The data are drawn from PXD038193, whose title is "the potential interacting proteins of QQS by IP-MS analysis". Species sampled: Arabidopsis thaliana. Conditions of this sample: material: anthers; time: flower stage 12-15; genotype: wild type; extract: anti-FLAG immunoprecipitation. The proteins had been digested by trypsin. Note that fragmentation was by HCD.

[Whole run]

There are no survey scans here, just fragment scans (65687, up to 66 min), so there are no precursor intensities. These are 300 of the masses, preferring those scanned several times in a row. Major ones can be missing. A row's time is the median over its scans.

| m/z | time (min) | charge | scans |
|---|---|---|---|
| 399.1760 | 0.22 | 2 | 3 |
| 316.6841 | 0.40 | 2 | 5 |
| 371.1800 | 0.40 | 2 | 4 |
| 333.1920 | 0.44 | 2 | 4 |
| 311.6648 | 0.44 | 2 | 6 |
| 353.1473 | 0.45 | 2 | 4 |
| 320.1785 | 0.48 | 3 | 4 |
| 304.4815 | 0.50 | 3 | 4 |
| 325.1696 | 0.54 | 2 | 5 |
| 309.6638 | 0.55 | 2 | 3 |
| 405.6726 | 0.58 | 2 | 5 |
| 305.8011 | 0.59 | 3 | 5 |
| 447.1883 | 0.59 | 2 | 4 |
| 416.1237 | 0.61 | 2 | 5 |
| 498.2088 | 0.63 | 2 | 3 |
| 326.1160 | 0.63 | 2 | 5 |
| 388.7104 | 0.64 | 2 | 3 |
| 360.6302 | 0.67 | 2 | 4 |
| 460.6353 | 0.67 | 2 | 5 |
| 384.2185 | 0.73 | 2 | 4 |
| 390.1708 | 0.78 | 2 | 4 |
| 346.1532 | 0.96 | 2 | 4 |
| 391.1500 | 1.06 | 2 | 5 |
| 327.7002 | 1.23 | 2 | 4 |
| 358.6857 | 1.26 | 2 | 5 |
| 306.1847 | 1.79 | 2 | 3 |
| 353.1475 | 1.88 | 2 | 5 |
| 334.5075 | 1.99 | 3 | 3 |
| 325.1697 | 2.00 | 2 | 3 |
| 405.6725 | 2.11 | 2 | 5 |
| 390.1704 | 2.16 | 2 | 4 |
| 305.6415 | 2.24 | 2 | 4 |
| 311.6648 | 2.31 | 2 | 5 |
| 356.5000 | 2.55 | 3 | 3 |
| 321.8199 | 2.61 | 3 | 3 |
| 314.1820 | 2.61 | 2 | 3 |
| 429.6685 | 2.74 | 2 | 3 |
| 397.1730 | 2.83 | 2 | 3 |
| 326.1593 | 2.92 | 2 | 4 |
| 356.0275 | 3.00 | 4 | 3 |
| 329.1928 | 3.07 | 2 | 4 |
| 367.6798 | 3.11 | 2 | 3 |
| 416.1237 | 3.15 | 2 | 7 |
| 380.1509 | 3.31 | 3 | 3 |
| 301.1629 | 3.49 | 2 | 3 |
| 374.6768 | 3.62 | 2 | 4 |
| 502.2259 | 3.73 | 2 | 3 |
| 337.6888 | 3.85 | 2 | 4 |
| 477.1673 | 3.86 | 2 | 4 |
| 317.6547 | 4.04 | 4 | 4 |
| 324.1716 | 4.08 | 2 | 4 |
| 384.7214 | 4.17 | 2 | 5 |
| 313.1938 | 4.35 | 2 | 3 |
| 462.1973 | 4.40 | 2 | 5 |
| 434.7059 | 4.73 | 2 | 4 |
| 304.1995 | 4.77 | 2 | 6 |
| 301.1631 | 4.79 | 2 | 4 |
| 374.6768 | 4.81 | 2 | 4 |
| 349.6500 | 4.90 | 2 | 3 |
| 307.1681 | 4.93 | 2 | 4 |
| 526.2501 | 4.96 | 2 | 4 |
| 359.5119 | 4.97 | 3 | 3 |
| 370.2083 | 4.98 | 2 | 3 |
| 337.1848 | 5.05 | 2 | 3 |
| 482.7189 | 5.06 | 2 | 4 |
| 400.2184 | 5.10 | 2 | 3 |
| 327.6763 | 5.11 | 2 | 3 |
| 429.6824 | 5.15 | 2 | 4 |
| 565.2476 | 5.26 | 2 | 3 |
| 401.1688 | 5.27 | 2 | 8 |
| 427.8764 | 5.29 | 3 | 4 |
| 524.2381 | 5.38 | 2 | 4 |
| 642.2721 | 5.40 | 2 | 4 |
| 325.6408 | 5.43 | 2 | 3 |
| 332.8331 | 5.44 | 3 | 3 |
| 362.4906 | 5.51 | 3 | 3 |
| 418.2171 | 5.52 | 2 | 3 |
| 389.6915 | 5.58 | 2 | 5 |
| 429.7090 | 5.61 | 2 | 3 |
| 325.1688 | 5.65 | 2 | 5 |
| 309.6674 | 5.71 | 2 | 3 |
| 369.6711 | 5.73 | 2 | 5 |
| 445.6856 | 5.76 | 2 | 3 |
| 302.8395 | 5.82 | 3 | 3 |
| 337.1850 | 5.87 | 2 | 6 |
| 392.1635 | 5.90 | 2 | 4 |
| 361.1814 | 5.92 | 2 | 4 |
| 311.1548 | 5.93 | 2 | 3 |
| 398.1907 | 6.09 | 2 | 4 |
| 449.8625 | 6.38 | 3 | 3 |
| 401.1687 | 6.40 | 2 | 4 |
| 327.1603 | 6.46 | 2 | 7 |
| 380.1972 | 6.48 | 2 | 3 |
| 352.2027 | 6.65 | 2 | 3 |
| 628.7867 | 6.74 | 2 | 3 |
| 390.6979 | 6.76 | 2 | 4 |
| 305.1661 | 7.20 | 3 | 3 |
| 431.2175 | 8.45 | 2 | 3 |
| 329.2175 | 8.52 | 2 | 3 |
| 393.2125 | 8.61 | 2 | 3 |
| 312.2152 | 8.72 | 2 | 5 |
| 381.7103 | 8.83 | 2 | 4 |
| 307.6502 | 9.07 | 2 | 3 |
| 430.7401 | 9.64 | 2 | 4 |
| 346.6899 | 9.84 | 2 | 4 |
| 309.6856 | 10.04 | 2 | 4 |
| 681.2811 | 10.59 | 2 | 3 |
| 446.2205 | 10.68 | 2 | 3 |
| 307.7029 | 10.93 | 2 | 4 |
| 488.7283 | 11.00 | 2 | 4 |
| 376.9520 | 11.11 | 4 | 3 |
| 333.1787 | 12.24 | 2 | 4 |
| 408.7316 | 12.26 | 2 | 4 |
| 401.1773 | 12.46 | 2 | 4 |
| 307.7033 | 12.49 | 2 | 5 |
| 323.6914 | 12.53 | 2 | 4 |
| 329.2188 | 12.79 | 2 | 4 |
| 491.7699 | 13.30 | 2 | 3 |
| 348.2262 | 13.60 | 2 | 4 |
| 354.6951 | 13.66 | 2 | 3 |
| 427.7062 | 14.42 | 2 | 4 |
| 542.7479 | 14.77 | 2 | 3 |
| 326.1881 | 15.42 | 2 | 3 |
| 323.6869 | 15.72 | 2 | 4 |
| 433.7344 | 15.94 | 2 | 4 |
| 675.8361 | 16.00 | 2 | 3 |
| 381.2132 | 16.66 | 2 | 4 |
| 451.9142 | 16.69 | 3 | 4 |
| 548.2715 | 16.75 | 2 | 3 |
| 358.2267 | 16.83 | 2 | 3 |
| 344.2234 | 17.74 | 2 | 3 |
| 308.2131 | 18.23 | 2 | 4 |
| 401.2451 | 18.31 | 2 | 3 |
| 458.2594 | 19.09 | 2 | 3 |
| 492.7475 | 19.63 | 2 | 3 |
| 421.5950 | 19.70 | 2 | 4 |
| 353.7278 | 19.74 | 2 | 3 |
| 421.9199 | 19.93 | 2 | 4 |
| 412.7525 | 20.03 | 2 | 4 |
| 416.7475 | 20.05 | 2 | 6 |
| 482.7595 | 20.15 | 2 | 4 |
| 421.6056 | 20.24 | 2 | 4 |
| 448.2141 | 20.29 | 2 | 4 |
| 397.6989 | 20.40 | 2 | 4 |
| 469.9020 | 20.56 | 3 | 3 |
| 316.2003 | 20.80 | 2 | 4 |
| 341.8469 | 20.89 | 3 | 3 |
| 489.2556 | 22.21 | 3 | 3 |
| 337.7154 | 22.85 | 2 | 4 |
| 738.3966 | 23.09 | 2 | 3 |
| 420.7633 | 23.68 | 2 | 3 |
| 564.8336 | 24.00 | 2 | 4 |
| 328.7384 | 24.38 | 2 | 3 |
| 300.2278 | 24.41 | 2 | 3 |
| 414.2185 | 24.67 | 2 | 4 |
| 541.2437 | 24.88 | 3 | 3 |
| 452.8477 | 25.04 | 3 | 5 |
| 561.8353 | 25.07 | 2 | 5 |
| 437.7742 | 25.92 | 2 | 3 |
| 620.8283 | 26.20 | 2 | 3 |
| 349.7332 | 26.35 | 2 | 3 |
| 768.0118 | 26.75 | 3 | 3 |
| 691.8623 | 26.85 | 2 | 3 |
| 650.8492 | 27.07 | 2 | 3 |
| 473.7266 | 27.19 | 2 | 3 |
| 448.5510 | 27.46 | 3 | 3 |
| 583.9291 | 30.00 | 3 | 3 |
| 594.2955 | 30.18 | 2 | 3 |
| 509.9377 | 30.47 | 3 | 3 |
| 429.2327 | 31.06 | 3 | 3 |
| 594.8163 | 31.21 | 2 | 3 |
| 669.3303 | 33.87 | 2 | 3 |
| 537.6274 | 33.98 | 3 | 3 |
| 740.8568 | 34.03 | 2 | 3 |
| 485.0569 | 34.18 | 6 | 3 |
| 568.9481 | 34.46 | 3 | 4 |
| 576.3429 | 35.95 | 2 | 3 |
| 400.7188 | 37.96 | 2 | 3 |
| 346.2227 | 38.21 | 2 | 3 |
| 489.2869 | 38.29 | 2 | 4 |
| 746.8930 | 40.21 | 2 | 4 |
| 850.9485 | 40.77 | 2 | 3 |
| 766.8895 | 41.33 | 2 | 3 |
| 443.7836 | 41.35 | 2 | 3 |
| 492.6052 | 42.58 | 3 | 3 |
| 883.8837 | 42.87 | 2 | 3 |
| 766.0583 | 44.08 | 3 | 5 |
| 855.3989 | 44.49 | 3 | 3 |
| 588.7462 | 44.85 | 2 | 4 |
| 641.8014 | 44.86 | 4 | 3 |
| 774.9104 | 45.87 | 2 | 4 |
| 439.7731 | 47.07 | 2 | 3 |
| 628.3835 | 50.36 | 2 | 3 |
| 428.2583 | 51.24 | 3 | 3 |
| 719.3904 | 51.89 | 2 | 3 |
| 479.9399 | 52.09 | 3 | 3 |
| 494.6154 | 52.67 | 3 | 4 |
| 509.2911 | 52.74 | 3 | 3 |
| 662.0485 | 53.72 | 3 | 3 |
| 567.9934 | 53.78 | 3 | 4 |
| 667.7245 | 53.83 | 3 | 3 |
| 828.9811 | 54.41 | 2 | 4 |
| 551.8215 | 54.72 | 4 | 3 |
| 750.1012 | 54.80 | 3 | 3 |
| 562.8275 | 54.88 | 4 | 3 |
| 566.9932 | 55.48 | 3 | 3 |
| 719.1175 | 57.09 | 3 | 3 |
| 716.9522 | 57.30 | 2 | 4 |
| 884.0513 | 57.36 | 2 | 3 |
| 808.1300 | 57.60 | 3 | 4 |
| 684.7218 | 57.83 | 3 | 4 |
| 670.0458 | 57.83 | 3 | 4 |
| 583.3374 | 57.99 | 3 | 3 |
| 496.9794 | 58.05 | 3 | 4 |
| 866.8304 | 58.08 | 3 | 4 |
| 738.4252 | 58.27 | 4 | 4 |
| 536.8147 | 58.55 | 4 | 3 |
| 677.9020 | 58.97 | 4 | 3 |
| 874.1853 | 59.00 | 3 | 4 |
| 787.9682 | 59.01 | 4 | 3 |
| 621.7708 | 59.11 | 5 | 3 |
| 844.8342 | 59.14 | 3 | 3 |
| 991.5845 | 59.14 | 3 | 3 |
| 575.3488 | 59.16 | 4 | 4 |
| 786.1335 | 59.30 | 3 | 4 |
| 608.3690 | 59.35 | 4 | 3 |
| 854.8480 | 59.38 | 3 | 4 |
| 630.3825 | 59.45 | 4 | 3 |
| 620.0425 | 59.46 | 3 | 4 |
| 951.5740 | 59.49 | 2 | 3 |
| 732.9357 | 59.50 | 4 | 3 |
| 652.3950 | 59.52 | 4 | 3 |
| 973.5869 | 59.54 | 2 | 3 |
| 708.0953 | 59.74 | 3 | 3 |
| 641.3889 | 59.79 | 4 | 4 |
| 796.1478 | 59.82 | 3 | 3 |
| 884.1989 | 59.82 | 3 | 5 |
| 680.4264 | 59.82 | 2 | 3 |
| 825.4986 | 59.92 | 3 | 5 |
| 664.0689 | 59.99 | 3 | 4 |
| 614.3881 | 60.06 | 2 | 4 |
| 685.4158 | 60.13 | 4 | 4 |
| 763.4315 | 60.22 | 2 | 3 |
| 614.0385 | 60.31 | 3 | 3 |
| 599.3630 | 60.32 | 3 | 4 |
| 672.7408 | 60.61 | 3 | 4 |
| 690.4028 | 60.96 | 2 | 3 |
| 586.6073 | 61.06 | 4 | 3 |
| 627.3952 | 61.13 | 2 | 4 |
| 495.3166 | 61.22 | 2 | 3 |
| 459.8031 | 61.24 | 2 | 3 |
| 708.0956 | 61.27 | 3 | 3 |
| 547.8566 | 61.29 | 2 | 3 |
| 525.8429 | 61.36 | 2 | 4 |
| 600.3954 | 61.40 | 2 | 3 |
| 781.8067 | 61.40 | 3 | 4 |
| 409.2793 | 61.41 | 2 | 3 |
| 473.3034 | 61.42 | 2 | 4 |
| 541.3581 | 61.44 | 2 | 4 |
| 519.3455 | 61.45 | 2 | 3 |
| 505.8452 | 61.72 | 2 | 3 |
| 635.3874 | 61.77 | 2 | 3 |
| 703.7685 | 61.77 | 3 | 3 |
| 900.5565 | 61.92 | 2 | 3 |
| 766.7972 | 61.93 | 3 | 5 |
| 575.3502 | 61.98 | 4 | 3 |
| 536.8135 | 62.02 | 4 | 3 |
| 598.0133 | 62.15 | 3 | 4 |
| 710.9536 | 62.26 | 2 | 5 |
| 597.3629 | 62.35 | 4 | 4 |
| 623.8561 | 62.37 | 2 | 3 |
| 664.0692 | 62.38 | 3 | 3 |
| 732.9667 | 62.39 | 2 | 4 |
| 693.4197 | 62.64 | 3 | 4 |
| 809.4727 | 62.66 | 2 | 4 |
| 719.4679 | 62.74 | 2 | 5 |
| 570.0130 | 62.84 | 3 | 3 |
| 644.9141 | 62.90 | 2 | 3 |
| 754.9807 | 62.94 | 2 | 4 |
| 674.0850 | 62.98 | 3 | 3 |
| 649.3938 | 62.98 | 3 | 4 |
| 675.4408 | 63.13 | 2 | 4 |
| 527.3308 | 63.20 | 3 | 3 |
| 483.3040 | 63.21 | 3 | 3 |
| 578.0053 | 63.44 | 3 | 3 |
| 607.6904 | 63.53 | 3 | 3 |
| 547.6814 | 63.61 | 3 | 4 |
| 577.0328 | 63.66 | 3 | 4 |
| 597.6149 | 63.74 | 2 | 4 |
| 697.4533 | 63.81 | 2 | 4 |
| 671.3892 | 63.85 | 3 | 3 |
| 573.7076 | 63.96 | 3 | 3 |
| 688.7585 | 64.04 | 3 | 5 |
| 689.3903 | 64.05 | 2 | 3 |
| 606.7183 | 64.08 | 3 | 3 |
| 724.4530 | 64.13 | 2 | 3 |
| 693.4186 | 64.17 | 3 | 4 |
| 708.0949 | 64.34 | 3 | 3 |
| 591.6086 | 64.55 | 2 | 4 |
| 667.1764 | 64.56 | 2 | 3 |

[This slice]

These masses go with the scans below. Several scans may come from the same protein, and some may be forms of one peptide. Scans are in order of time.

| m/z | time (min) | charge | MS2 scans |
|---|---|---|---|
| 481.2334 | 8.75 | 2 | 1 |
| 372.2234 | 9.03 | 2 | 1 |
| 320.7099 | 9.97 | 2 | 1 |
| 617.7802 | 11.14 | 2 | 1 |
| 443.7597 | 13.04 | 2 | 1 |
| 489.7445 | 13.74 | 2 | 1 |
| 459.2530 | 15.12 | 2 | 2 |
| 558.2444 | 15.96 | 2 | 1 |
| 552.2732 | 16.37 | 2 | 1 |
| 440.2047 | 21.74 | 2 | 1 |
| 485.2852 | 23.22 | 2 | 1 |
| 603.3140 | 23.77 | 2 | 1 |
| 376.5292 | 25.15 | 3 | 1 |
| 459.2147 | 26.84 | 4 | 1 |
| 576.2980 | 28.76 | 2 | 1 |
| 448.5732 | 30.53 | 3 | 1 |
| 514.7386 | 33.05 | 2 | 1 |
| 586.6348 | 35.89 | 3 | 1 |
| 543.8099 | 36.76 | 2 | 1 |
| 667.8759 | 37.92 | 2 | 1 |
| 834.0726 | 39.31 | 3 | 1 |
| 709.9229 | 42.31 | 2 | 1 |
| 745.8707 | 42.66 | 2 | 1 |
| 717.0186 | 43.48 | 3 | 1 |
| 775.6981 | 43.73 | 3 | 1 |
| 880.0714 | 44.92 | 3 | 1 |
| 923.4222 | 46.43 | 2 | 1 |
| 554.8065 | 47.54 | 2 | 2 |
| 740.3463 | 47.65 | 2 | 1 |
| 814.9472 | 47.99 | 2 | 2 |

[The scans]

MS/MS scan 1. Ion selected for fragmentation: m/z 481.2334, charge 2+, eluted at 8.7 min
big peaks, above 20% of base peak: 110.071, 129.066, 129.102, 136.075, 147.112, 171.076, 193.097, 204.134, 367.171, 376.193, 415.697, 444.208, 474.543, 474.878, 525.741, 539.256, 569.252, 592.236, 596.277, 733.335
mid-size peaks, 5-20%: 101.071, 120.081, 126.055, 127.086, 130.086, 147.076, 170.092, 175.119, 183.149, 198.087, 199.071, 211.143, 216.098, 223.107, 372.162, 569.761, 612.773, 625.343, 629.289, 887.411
Possible peptides:
1) DAKEGQEGK | 75%
2) another sequence or form | 25%
Protein: Cytidine deaminase 5 (CDA5, Q9S7L8), if the peptide is right
Marked peaks: {"147.112": "y1+ +K", "204.134": "y2+ +G", "444.208": "b4+", "629.289": "b6+ +GQ", "129.102": "y1-H2O+", "130.086": "y1-NH3+", "101.071": "immonium Q"}
Probable second peptide in the scan: QSSSYGPHGYGSGR (3+, m/z 480.55): y1+ 175.119, b2+ 216.098, y4+ 376.193, y5+ 539.256, y6+ 596.277, y7+ 733.335, y9+ 887.411

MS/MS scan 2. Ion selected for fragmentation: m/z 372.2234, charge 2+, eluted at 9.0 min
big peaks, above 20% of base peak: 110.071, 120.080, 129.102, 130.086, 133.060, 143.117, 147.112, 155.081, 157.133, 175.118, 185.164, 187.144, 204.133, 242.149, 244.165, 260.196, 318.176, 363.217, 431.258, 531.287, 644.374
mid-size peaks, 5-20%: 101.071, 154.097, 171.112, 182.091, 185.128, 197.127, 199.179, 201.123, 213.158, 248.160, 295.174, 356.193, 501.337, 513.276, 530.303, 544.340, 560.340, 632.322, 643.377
Possible peptides:
1) QALLNGK | 95%
Protein: Long chain acyl-CoA synthetase 6, peroxisomal (LACS6, Q8LPS1)
Marked peaks: {"147.112": "y1+ +K", "204.133": "y2+ +G", "318.176": "y3+ +N", "431.258": "y4+ +L", "544.340": "y5+ +L", "129.102": "y1-H2O+", "130.086": "y1-NH3+", "182.091": "b2-H2O+", "295.174": "b3-H2O+", "101.071": "a1+", "363.217": "p-H2O++"}

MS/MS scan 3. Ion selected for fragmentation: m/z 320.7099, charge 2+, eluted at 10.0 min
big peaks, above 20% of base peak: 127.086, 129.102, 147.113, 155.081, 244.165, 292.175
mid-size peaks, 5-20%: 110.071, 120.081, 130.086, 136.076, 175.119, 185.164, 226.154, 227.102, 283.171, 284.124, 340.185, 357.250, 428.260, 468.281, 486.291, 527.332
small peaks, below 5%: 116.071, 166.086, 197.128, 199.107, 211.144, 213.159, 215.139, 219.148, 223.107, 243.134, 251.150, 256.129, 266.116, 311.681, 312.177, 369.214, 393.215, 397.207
Possible peptides: not identified

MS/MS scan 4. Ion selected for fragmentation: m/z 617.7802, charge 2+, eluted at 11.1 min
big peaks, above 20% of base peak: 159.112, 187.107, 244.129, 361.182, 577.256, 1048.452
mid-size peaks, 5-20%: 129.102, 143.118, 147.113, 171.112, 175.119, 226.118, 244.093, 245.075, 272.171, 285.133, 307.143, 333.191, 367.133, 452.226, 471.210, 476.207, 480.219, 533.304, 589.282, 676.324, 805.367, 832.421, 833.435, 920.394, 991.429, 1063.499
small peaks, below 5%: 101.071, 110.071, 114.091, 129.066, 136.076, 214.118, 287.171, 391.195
Possible peptides:
1) SVGADEVTDGER | 99%
Protein: Coatomer subunit beta'-1 (At1g79990, Q9CAA0)
Marked peaks: {"175.119": "y1+ +R", "361.182": "y3+ +GE", "476.207": "y4+ +D", "577.256": "y5+ +T", "676.324": "y6+ +V", "805.367": "y7+ +E", "920.394": "y8+ +D", "991.429": "y9+ +A", "1048.452": "y10+ +G", "187.107": "b2+ +SV", "244.129": "b3+ +G", "226.118": "b3-H2O+", "159.112": "a2+", "101.071": "GA-CO internal", "129.066": "GA internal", "244.093": "GAD internal", "245.075": "DE internal"}

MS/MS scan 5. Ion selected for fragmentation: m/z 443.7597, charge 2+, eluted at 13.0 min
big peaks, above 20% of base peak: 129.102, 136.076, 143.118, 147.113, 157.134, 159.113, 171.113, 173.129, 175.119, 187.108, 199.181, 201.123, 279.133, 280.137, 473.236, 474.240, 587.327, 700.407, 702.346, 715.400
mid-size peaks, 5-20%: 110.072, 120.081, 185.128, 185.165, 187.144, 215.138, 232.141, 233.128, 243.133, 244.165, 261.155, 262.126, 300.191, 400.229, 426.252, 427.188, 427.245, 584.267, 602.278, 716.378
Possible peptides:
1) SVLLNQGR | 98%
Protein: Long chain acyl-CoA synthetase 6, peroxisomal (LACS6, Q8LPS1)
Marked peaks: {"175.119": "y1+ +R", "232.141": "y2+ +G", "474.240": "y4+ +NQ", "587.327": "y5+ +L", "700.407": "y6+ +L", "187.108": "b2+ +SV", "300.191": "b3+ +L", "159.113": "a2+"}

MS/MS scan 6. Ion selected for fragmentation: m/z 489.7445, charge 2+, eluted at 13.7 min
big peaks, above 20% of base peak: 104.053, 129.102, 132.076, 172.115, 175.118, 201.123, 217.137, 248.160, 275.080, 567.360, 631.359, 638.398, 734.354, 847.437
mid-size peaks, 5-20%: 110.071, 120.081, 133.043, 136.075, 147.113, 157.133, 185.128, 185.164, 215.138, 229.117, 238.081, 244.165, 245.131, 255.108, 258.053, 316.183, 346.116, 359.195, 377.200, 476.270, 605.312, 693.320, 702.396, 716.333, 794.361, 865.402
Possible peptides:
1) MLEEVETK | 99%
Protein: Beta-myrcene/(E)-beta-ocimene synthase 2, chloroplastic (TPS24, Q9LRZ6)
Marked peaks: {"147.113": "y1+ +K", "248.160": "y2+ +T", "377.200": "y3+ +E", "476.270": "y4+ +V", "605.312": "y5+ +E", "734.354": "y6+ +E", "847.437": "y7+ +L", "245.131": "b2+ +ML", "129.102": "y1-H2O+", "359.195": "y3-H2O+", "217.137": "a2+", "104.053": "immonium M"}

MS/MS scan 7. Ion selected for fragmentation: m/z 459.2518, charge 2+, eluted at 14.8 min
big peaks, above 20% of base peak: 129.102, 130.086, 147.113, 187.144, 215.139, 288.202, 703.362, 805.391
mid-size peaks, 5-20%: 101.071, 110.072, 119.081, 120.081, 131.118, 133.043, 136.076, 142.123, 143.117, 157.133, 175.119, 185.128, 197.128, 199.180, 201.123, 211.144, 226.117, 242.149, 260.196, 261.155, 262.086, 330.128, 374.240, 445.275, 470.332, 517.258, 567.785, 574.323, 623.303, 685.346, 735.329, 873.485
Possible peptides:
1) TLEEALNK | 99%
Protein: Alanine aminotransferase 1, mitochondrial (ALAAT1, F4I7I0)
Marked peaks: {"147.113": "y1+ +K", "261.155": "y2+ +N", "374.240": "y3+ +L", "445.275": "y4+ +A", "574.323": "y5+ +E", "703.362": "y6+ +E", "215.139": "b2+ +TL", "129.102": "y1-H2O+", "130.086": "y1-NH3+", "685.346": "y6-H2O+", "197.128": "b2-H2O+", "187.144": "a2+", "157.133": "AL-CO internal", "185.128": "AL internal", "330.128": "EEA internal"}

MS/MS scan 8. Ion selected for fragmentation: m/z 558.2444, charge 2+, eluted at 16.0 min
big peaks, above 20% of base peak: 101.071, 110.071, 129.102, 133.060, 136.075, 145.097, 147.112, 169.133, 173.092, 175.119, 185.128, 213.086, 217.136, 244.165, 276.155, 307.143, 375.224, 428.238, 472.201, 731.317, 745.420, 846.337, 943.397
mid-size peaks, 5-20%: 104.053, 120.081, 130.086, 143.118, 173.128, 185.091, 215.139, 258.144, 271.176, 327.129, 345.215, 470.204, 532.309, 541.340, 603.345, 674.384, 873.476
Possible peptides:
1) TAPDNFYC(cam)K | 99%
Protein: Alanine aminotransferase 1, mitochondrial (ALAAT1, F4I7I0)
Marked peaks: {"147.112": "y1+ +K", "307.143": "y2+ +C(cam)", "470.204": "y3+ +Y", "731.317": "y5+ +NF", "846.337": "y6+ +D", "943.397": "y7+ +P", "472.201": "y7++", "173.092": "b2+ +TA", "129.102": "y1-H2O+", "130.086": "y1-NH3+", "145.097": "a2+", "185.091": "PD-CO internal", "213.086": "PD internal", "327.129": "PDN internal", "120.081": "immonium F", "136.075": "immonium Y"}

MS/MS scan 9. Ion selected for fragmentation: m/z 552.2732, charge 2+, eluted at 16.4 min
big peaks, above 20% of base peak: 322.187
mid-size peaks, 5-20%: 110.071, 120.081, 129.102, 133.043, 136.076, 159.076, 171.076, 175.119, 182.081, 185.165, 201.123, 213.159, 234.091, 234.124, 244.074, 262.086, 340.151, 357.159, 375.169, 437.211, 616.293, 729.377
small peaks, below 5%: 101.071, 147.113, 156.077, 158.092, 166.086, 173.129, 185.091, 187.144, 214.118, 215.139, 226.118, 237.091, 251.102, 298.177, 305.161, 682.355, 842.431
Possible peptides:
1) C(cam)TILPQEDK | 99%
Protein: Alanine aminotransferase 1, mitochondrial (ALAAT1, F4I7I0) (or a close relative)
Marked peaks: {"147.113": "y1+ +K", "616.293": "y5+", "729.377": "y6+ +L", "262.086": "b2+ +C(cam)T", "375.169": "b3+ +I", "129.102": "y1-H2O+", "244.074": "b2-H2O+", "357.159": "b3-H2O+", "133.043": "a1+", "234.091": "a2+", "101.071": "immonium Q"}

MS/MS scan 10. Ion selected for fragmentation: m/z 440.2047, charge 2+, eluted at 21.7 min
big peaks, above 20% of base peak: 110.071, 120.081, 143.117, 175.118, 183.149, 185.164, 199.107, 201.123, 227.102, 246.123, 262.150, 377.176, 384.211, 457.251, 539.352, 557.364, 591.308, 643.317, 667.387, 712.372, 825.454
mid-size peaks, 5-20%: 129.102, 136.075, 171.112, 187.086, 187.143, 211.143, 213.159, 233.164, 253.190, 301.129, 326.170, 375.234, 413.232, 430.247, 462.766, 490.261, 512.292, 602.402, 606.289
Possible peptides:
1) SWADLC(cam)K | 60%
2) EMQDSLR via the M+1 peak | 10%
3) another sequence or form | 30%
More than one peptide fits the precursor and some of the fragments.
Protein: Beta-myrcene/(E)-beta-ocimene synthase 2, chloroplastic (TPS24, Q9LRZ6), if the peptide is right
Marked peaks for the first candidate: {"606.289": "y5+", "129.102": "y1-H2O+", "246.123": "a2+"}
Probable second peptide in the scan: VAPEVIAEHTVR (3+, m/z 440.91): b2+ 171.112, y1+ 175.118, y3+ 375.234, y4+ 512.292, y6+ 712.372, y7+ 825.454

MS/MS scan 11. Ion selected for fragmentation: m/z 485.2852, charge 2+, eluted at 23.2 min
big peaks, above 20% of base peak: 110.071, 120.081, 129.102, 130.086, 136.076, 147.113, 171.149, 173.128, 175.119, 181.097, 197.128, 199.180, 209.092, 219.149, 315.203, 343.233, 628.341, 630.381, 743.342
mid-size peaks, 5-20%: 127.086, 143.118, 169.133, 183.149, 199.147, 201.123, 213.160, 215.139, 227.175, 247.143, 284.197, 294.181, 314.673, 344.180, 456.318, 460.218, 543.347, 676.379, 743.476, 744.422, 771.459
Possible peptides:
1) EPLSSIPVK | 99%
Protein: FAD/NAD(P)-binding oxidoreductase family protein (C24_LOCUS4625, A0A5S9WQ23)
Marked peaks: {"147.113": "y1+ +K", "343.233": "y3+ +PV", "456.318": "y4+ +I", "543.347": "y5+ +S", "630.381": "y6+ +S", "129.102": "y1-H2O+", "130.086": "y1-NH3+", "209.092": "b2-H2O+"}

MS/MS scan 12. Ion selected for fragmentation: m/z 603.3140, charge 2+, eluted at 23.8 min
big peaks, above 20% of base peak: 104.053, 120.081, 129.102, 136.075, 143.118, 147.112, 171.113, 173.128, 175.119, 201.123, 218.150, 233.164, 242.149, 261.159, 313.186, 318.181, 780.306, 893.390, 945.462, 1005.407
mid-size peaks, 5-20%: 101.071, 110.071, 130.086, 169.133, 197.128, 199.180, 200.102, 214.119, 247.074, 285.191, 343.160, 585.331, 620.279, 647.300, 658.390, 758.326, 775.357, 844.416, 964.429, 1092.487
Possible peptides:
1) FLGIQQEGDAK | 90%
Protein: FAD/NAD(P)-binding oxidoreductase family protein (C24_LOCUS4625, A0A5S9WQ23)
Marked peaks: {"147.112": "y1+ +K", "218.150": "y2+ +A", "647.300": "y6+", "775.357": "y7+ +Q", "945.462": "y9+ +GI", "261.159": "b2+ +FL", "318.181": "b3+ +G", "129.102": "y1-H2O+", "130.086": "y1-NH3+", "201.123": "y2-NH3+", "758.326": "y7-NH3+", "233.164": "a2+", "101.071": "immonium Q", "120.081": "immonium F"}

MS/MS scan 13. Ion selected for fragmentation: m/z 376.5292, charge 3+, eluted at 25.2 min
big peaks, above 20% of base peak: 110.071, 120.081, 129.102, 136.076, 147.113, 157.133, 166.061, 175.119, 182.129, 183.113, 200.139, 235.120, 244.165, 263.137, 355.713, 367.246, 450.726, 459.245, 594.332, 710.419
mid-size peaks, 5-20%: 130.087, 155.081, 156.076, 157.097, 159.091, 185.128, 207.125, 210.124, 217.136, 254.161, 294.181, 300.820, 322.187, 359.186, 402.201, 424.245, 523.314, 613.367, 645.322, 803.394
Possible peptides:
1) QVPGTWHFR | 99%
Protein: Alanine aminotransferase 1, mitochondrial (ALAAT1, F4I7I0) (or a close relative)
Marked peaks: {"175.119": "y1+ +R", "322.187": "y2+ +F", "459.245": "y3+ +H", "645.322": "y4+ +W", "803.394": "y6+ +GT", "402.201": "y6++", "450.726": "y7++ +P", "300.820": "y7+++", "210.124": "b2-H2O+", "200.139": "a2+", "110.071": "immonium H", "120.081": "immonium F", "159.091": "immonium W"}

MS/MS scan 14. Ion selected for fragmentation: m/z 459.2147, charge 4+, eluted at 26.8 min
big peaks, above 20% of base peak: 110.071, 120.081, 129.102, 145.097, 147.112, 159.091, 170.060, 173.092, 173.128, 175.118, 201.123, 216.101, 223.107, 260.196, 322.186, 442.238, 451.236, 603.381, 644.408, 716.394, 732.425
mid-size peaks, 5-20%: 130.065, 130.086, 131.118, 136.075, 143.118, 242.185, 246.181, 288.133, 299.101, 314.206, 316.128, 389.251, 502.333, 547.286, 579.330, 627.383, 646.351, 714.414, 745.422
Possible peptides:
1) C(cam)DKEEDLHATALEFR | 60%
2) another sequence or form | 40%
Protein: Beta-myrcene/(E)-beta-ocimene synthase 2, chloroplastic (TPS24, Q9LRZ6), if the peptide is right
Marked peaks: {"175.118": "y1+ +R", "322.186": "y2+ +F", "451.236": "y3+ +E", "547.286": "y4-NH3+", "110.071": "immonium H", "120.081": "immonium F"}

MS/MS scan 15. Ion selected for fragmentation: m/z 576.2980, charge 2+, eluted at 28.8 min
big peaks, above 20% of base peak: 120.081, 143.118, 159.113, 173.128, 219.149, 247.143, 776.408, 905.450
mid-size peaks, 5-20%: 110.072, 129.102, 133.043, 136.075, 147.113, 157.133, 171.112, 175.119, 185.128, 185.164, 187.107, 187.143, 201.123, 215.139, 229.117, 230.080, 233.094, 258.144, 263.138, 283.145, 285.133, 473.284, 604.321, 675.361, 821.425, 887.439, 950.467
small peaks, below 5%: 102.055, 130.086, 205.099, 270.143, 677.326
Possible peptides:
1) FVETAMNLAR | 99%
Protein: Beta-myrcene/(E)-beta-ocimene synthase 2, chloroplastic (TPS24, Q9LRZ6)
Marked peaks: {"175.119": "y1+ +R", "473.284": "y4+ +NLA", "604.321": "y5+ +M", "675.361": "y6+ +A", "776.408": "y7+ +T", "905.450": "y8+ +E", "247.143": "b2+ +FV", "887.439": "y8-H2O+", "219.149": "a2+", "157.133": "LA-CO internal", "185.128": "LA internal", "201.123": "VE-CO internal", "229.117": "VE internal", "102.055": "immonium E", "120.081": "immonium F"}

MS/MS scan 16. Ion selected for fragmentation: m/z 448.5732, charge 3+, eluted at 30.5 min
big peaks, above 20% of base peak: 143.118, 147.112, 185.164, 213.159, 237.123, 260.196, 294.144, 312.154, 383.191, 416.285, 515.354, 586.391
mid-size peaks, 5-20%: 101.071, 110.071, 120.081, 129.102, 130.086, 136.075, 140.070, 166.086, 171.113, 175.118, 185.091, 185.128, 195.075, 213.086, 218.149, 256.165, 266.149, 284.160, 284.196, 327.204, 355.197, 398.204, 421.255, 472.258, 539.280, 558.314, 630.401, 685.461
Possible peptides:
1) ETGLGSQLHFVR | 90%
Protein: Beta-myrcene/(E)-beta-ocimene synthase 2, chloroplastic (TPS24, Q9LRZ6)
Marked peaks: {"175.118": "y1+ +R", "421.255": "y3+ +FV", "558.314": "y4+ +H", "472.258": "y8++", "213.086": "b2-H2O+", "383.191": "b4-H2O+", "101.071": "immonium Q", "110.071": "immonium H", "120.081": "immonium F"}

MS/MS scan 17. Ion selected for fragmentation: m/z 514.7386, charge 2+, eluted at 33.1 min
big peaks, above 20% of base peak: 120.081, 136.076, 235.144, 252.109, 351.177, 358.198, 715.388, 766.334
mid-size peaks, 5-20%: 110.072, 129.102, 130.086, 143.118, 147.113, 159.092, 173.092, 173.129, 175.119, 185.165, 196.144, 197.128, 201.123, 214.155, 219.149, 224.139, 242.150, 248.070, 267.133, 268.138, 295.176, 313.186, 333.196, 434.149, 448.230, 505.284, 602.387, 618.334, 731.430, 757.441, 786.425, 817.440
Possible peptides:
1) YVSC(cam)WWK | 95%
Protein: Beta-myrcene/(E)-beta-ocimene synthase 2, chloroplastic (TPS24, Q9LRZ6)
Marked peaks: {"147.113": "y1+ +K", "333.196": "y2+ +W", "766.334": "y5+ +SC(cam)W", "129.102": "y1-H2O+", "130.086": "y1-NH3+", "235.144": "a2+", "434.149": "SC(cam)W internal", "136.076": "immonium Y", "159.092": "immonium W"}
Probable second peptide in the scan: QLAPGISWR (2+, m/z 514.29): y1+ 175.119, b2+ 242.150, b3+ 313.186, y3+ 448.230, y5+ 618.334, y6+ 715.388, y7+ 786.425

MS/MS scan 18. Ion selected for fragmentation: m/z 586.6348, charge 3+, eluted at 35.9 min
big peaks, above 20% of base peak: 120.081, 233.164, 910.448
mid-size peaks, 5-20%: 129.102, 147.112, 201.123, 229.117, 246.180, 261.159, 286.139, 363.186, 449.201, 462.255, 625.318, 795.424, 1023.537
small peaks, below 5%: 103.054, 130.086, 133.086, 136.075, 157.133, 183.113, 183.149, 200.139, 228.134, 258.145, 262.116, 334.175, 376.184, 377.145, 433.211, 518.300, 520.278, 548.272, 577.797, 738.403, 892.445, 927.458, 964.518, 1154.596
Possible peptides:
1) IDFNIVQTAHQEDVK via the M+1 peak | 85%
2) another sequence or form | 15%
Protein: Beta-myrcene/(E)-beta-ocimene synthase 2, chloroplastic (TPS24, Q9LRZ6)
Marked peaks: {"147.112": "y1+ +K", "246.180": "y2+ +V", "927.458": "y8+", "1154.596": "y10+ +VQ", "577.797": "y10++", "229.117": "b2+ +ID", "376.184": "b3+ +F", "129.102": "y1-H2O+", "130.086": "y1-NH3+", "625.318": "b11-H2O++", "201.123": "a2+", "377.145": "DFN internal", "120.081": "immonium F"}

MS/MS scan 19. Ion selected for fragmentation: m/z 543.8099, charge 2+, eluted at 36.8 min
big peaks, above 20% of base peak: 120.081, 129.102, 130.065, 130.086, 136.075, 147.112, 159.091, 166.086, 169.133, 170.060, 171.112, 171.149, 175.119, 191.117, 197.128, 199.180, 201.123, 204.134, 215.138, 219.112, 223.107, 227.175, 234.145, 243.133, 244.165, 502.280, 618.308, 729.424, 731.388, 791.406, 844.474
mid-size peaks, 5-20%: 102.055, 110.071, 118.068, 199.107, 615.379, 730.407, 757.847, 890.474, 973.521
Possible peptides:
1) LELIDDLQK | 90%
Protein: Beta-myrcene/(E)-beta-ocimene synthase 2, chloroplastic (TPS24, Q9LRZ6) (or a close relative)
Marked peaks: {"147.112": "y1+ +K", "618.308": "y5+", "731.388": "y6+ +I", "844.474": "y7+ +L", "973.521": "y8+ +E", "243.133": "b2+ +LE", "129.102": "y1-H2O+", "130.086": "y1-NH3+", "215.138": "a2+", "102.055": "immonium E"}

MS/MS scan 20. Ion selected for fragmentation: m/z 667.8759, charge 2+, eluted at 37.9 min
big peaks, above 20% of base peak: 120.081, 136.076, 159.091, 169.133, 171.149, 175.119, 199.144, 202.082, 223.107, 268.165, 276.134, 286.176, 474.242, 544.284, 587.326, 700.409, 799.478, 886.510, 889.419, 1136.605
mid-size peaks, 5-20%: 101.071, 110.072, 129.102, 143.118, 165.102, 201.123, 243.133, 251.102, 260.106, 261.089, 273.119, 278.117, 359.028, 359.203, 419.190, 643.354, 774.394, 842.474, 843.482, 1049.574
Against scan 5, the neutral mass is about 448.23 Da heavier. The peaks in common include that scan's y1+, y4+, y5+ and y6+.
Possible peptides:
1) VVSYSVLLNQGR | 99%
Protein: Long chain acyl-CoA synthetase 6, peroxisomal (LACS6, Q8LPS1)
Marked peaks: {"175.119": "y1+ +R", "474.242": "y4+ +NQG", "587.326": "y5+ +L", "700.409": "y6+ +L", "799.478": "y7+ +V", "886.510": "y8+ +S", "1049.574": "y9+ +Y", "1136.605": "y10+ +S", "199.144": "b2+ +VV", "286.176": "b3+ +S", "268.165": "b3-H2O+", "171.149": "a2+", "223.107": "SY-CO internal", "251.102": "SY internal", "101.071": "immonium Q", "136.076": "immonium Y"}

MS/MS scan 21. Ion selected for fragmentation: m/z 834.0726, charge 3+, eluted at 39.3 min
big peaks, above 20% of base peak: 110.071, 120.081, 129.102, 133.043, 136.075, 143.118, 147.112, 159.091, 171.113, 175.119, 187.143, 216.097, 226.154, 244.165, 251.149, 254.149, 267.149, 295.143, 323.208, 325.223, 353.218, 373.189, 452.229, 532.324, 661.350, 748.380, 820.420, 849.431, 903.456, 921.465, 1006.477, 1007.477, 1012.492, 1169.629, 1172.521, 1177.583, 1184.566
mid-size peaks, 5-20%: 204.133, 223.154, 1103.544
Possible peptides:
1) FFPPKPDDVATIC(cam)YTSGTTGTPK | 90%
Protein: Long chain acyl-CoA synthetase 6, peroxisomal (LACS6, Q8LPS1)
Marked peaks: {"147.112": "y1+ +K", "244.165": "y2+ +P", "661.350": "y7+", "748.380": "y8+ +S", "849.431": "y9+ +T", "1012.492": "y10+ +Y", "1172.521": "y11+ +C(cam)", "1006.477": "y19++", "1103.544": "y21++ +PP", "295.143": "b2+ +FF", "129.102": "y1-H2O+", "226.154": "y2-H2O+", "267.149": "a2+", "143.118": "VA-CO internal", "171.113": "VA internal", "323.208": "PPK internal", "120.081": "immonium F", "133.043": "immonium C(cam)", "136.075": "immonium Y"}

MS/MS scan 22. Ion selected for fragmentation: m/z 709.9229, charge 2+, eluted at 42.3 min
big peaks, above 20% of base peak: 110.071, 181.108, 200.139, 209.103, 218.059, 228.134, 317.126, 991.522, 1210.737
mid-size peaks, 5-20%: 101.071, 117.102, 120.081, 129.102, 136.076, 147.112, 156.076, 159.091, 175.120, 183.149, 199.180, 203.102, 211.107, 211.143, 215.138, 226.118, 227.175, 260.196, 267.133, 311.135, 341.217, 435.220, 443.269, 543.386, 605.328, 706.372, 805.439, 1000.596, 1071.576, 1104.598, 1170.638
Possible peptides:
1) HAPIATAVDIGILK | 85%
2) another sequence or form | 15%
Protein: ATP synthase epsilon chain, chloroplastic (atpE, P09468)
Marked peaks: {"147.112": "y1+ +K", "260.196": "y2+ +L", "543.386": "y5+ +IGI", "1000.596": "y10+", "1210.737": "y12+ +PI", "209.103": "b2+ +HA", "129.102": "y1-H2O+", "181.108": "a2+", "110.071": "immonium H"}

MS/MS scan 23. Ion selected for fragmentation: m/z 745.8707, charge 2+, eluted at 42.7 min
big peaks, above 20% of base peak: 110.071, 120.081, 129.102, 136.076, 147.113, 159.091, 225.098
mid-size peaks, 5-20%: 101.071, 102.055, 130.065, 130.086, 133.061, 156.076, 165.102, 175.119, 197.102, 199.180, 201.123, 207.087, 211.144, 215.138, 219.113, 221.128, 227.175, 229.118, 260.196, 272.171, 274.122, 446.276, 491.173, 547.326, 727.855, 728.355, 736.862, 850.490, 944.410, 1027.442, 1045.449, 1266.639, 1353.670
Possible peptides:
1) HSTFENVETWLK | 99%
Protein: Ras-related protein RABA1c (RABA1C, Q9FK68)
Marked peaks: {"147.113": "y1+ +K", "260.196": "y2+ +L", "446.276": "y3+ +W", "547.326": "y4+ +T", "1266.639": "y10+", "1353.670": "y11+ +S", "225.098": "b2+ +HS", "944.410": "b8+", "1045.449": "b9+ +T", "129.102": "y1-H2O+", "130.086": "y1-NH3+", "207.087": "b2-H2O+", "1027.442": "b9-H2O+", "197.102": "a2+", "736.862": "p-H2O++", "201.123": "VE-CO internal", "229.118": "VE internal", "102.055": "immonium E", "110.071": "immonium H", "120.081": "immonium F", "159.091": "immonium W"}

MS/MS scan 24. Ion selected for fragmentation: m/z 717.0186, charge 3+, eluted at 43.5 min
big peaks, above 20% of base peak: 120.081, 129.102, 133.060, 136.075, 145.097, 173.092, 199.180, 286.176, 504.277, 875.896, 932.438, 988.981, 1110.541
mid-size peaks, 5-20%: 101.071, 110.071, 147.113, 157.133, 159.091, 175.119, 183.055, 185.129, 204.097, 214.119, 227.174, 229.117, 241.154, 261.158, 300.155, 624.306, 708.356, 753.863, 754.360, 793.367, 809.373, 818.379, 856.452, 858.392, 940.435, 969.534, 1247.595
Possible peptides:
1) TALLDESATHGLFSSDSIER | 99%
Protein: Alanine aminotransferase 1, mitochondrial (ALAAT1, F4I7I0)
Marked peaks: {"175.119": "y1+ +R", "504.277": "y4+ +SIE", "793.367": "y7+ +SSD", "940.435": "y8+ +F", "1110.541": "y10+ +GL", "1247.595": "y11+ +H", "624.306": "y11++", "753.863": "y14++ +SAT", "818.379": "y15++ +E", "875.896": "y16++ +D", "932.438": "y17++ +L", "988.981": "y18++ +L", "173.092": "b2+ +TA", "286.176": "b3+ +L", "809.373": "y15-H2O++", "145.097": "a2+", "157.133": "AL-CO internal", "185.129": "AL internal", "199.180": "LL-CO internal", "227.174": "LL internal", "229.117": "LD internal", "261.158": "LF internal", "110.071": "immonium H", "120.081": "immonium F", "754.360": "y14++ 13C"}

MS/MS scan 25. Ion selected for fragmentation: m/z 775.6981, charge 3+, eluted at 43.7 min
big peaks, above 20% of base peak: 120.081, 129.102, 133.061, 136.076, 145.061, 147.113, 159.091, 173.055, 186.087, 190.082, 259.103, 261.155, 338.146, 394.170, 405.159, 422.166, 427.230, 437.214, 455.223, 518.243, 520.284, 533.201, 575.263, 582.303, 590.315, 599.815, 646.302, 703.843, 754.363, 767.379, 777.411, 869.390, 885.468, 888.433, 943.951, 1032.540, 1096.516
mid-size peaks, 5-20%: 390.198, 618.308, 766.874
Possible peptides:
1) SGNYQPSSWDHSYLLSIENK | 90%
Protein: Beta-myrcene/(E)-beta-ocimene synthase 2, chloroplastic (TPS24, Q9LRZ6)
Marked peaks: {"147.113": "y1+ +K", "261.155": "y2+ +N", "390.198": "y3+ +E", "590.315": "y5+ +SI", "888.433": "y15++", "145.061": "b2+ +SG", "259.103": "b3+ +N", "422.166": "b4+ +Y", "129.102": "y1-H2O+", "943.951": "y16-NH3++", "533.201": "b5-NH3+", "394.170": "a4+", "136.076": "immonium Y", "159.091": "immonium W"}

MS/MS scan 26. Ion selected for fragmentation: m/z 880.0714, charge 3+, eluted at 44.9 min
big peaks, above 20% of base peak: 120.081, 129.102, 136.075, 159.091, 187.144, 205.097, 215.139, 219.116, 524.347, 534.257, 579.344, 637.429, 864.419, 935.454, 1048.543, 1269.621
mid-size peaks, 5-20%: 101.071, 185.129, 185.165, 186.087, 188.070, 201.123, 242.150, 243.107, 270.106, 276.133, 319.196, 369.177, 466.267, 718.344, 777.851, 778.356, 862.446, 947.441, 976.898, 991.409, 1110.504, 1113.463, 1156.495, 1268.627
Possible peptides:
1) TLISSAITNQETC(cam)LDGFSHDDADK | 60%
2) another sequence or form | 40%
Protein: Pectinesterase/pectinesterase inhibitor 3 (PME3, O49006), if the peptide is right
Marked peaks: {"991.409": "y9+", "976.898": "y17++", "215.139": "b2+ +TL", "129.102": "y1-H2O+", "187.144": "a2+", "101.071": "immonium Q", "120.081": "immonium F"}

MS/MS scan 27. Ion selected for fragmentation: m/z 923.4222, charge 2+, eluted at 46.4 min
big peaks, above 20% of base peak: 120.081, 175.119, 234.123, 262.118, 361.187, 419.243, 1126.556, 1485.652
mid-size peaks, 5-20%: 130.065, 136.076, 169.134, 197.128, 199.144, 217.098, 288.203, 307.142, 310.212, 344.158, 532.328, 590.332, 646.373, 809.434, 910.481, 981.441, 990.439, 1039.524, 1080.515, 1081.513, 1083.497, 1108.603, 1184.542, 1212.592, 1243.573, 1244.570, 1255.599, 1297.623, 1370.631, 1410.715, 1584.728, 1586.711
Possible peptides:
1) NFVDDESETYNIMLR | 99%
Protein: Beta-myrcene/(E)-beta-ocimene synthase 2, chloroplastic (TPS24, Q9LRZ6)
Marked peaks: {"175.119": "y1+ +R", "288.203": "y2+ +L", "419.243": "y3+ +M", "532.328": "y4+ +I", "646.373": "y5+ +N", "809.434": "y6+ +Y", "910.481": "y7+ +T", "1039.524": "y8+ +E", "1126.556": "y9+ +S", "1255.599": "y10+ +E", "1370.631": "y11+ +D", "1485.652": "y12+ +D", "1584.728": "y13+ +V", "262.118": "b2+ +NF", "361.187": "b3+ +V", "344.158": "b3-NH3+", "234.123": "a2+", "120.081": "immonium F", "136.076": "immonium Y"}

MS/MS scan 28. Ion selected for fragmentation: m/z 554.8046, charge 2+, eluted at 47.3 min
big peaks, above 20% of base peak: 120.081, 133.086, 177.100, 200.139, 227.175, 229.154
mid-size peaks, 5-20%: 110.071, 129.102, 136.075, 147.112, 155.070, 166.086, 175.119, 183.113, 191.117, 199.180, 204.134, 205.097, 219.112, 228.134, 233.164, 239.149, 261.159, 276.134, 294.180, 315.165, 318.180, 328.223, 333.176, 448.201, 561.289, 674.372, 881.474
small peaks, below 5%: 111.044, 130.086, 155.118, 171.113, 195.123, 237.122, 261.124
Possible peptides:
1) NIDVIPYFK | 90%
Protein: Beta-myrcene/(E)-beta-ocimene synthase 2, chloroplastic (TPS24, Q9LRZ6)
Marked peaks: {"147.112": "y1+ +K", "294.180": "y2+ +F", "881.474": "y7+", "228.134": "b2+ +NI", "129.102": "y1-H2O+", "130.086": "y1-NH3+", "200.139": "a2+", "315.165": "a3+", "120.081": "immonium F", "136.075": "immonium Y"}
Probable second peptide in the scan: GFPGTHEFLLLDEGK (3+, m/z 553.95): y2+ 204.134, b2+ 205.097, y3+ 333.176, y4+ 448.201, y5+ 561.289, y6+ 674.372

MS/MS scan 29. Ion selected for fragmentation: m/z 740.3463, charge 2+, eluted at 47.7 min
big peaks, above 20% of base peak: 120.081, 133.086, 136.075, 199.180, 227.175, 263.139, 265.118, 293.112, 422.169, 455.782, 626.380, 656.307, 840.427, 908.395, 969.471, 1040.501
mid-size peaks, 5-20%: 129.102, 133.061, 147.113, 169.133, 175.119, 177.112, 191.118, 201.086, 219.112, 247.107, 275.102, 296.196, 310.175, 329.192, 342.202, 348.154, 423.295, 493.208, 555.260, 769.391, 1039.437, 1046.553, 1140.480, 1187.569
Possible peptides:
1) EYFAEAITNMYK | 99%
Protein: Long chain acyl-CoA synthetase 6, peroxisomal (LACS6, Q8LPS1)
Marked peaks: {"147.113": "y1+ +K", "310.175": "y2+ +Y", "555.260": "y4+ +NM", "656.307": "y5+ +T", "769.391": "y6+ +I", "840.427": "y7+ +A", "969.471": "y8+ +E", "1040.501": "y9+ +A", "1187.569": "y10+ +F", "293.112": "b2+ +EY", "129.102": "y1-H2O+", "275.102": "b2-H2O+", "422.169": "b3-H2O+", "493.208": "b4-H2O+", "265.118": "a2+", "191.118": "FA-CO internal", "201.086": "AE internal", "219.112": "FA internal", "348.154": "FAE internal", "120.081": "immonium F", "136.075": "immonium Y"}

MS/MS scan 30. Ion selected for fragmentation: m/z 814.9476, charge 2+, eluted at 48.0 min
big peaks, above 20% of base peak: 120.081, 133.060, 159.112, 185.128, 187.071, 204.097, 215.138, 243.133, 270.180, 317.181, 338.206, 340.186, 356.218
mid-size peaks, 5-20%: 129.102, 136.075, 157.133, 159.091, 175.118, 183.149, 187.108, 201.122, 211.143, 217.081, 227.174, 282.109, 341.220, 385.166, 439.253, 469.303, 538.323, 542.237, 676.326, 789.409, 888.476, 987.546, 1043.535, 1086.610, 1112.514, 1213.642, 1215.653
Possible peptides:
1) EIILSTNSGQIGVLAN | 99%
Protein: ATP synthase epsilon chain, chloroplastic (atpE, P09468)
Marked peaks: {"133.060": "y1+ +N", "204.097": "y2+ +A", "317.181": "y3+ +L", "243.133": "b2+ +EI", "356.218": "b3+ +I", "469.303": "b4+ +L", "1043.535": "b10+", "1213.642": "b12+ +IG", "187.071": "y2-NH3+", "338.206": "b3-H2O+", "538.323": "b5-H2O+", "215.138": "a2+", "157.133": "LA-CO internal", "185.128": "LA internal", "201.122": "LS internal", "227.174": "II internal", "270.180": "IGV internal", "341.220": "GVLA internal"}

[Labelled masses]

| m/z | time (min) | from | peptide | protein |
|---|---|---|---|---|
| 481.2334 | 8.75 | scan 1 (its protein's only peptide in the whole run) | DAKEGQEGK (uncertain) | CDA5, if the peptide is right (rests on one peptide) |
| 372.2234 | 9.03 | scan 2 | QALLNGK | LACS6 |
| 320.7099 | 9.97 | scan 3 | unknown | - |
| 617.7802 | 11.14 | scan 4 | SVGADEVTDGER | At1g79990 |
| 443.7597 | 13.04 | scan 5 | SVLLNQGR | LACS6 |
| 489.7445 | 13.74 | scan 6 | MLEEVETK | TPS24 |
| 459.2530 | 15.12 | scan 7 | TLEEALNK | ALAAT1 |
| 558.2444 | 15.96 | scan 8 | TAPDNFYC(cam)K | ALAAT1 |
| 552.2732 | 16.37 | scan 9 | C(cam)TILPQEDK | ALAAT1 (or a close relative) |
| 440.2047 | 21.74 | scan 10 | SWADLC(cam)K (uncertain) | TPS24, if the peptide is right |
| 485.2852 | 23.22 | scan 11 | EPLSSIPVK | FAD/NAD(P)-binding oxidoreductase family protein (A0A5S9WQ23) |
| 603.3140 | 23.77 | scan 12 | FLGIQQEGDAK | FAD/NAD(P)-binding oxidoreductase family protein (A0A5S9WQ23) |
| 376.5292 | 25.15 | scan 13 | QVPGTWHFR | ALAAT1 (or a close relative) |
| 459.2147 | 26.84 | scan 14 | C(cam)DKEEDLHATALEFR (uncertain) | TPS24, if the peptide is right |
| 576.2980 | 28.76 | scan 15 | FVETAMNLAR | TPS24 |
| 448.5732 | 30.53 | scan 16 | ETGLGSQLHFVR | TPS24 |
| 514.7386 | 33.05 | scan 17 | YVSC(cam)WWK | TPS24 |
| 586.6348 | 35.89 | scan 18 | IDFNIVQTAHQEDVK via the M+1 peak | TPS24 |
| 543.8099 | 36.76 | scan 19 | LELIDDLQK | TPS24 (or a close relative) |
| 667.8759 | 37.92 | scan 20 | VVSYSVLLNQGR | LACS6 |
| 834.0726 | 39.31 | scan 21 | FFPPKPDDVATIC(cam)YTSGTTGTPK | LACS6 |
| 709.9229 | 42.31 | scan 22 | HAPIATAVDIGILK | atpE |
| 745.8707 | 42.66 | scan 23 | HSTFENVETWLK | RABA1C |
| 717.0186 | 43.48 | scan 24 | TALLDESATHGLFSSDSIER | ALAAT1 |
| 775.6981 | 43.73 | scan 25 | SGNYQPSSWDHSYLLSIENK | TPS24 |
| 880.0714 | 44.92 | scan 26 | TLISSAITNQETC(cam)LDGFSHDDADK (uncertain) | PME3, if the peptide is right |
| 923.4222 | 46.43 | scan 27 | NFVDDESETYNIMLR | TPS24 |
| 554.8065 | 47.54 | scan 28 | NIDVIPYFK | TPS24 |
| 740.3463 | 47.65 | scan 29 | EYFAEAITNMYK | LACS6 |
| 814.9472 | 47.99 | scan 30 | EIILSTNSGQIGVLAN | atpE |

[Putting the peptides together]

- Scans 2, 5, 20, 21 and 29: 5 peptides of Long chain acyl-CoA synthetase 6, peroxisomal (LACS6, Q8LPS1). These scans cover residues 238-249, 255-277, 390-396 and 677-688 of its 701 residues.
- Scans 6, 15, 16, 17, 18, 19, 25, 27 and 28: 9 peptides of Beta-myrcene/(E)-beta-ocimene synthase 2, chloroplastic (TPS24, Q9LRZ6). These scans cover residues 49-68, 88-95, 101-109, 217-231, 274-307, 401-409 and 554-563 of its 598 residues. 1 of the peptides could also come from a close relative. Scans 10 and 14 may belong here too.
- Scans 7, 8, 9, 13 and 24: 5 peptides of Alanine aminotransferase 1, mitochondrial (ALAAT1, F4I7I0). These scans cover residues 138-157, 438-445, 479-487 and 505-522 of its 543 residues. 2 of the peptides could also come from a close relative.
- Scans 11 and 12: 2 peptides of FAD/NAD(P)-binding oxidoreductase family protein (C24_LOCUS4625, A0A5S9WQ23). These scans cover residues 258-268 and 376-384 of its 524 residues.
- Scans 22 and 30: 2 peptides of ATP synthase epsilon chain, chloroplastic (atpE, P09468). These scans cover residues 21-50 of its 132 residues.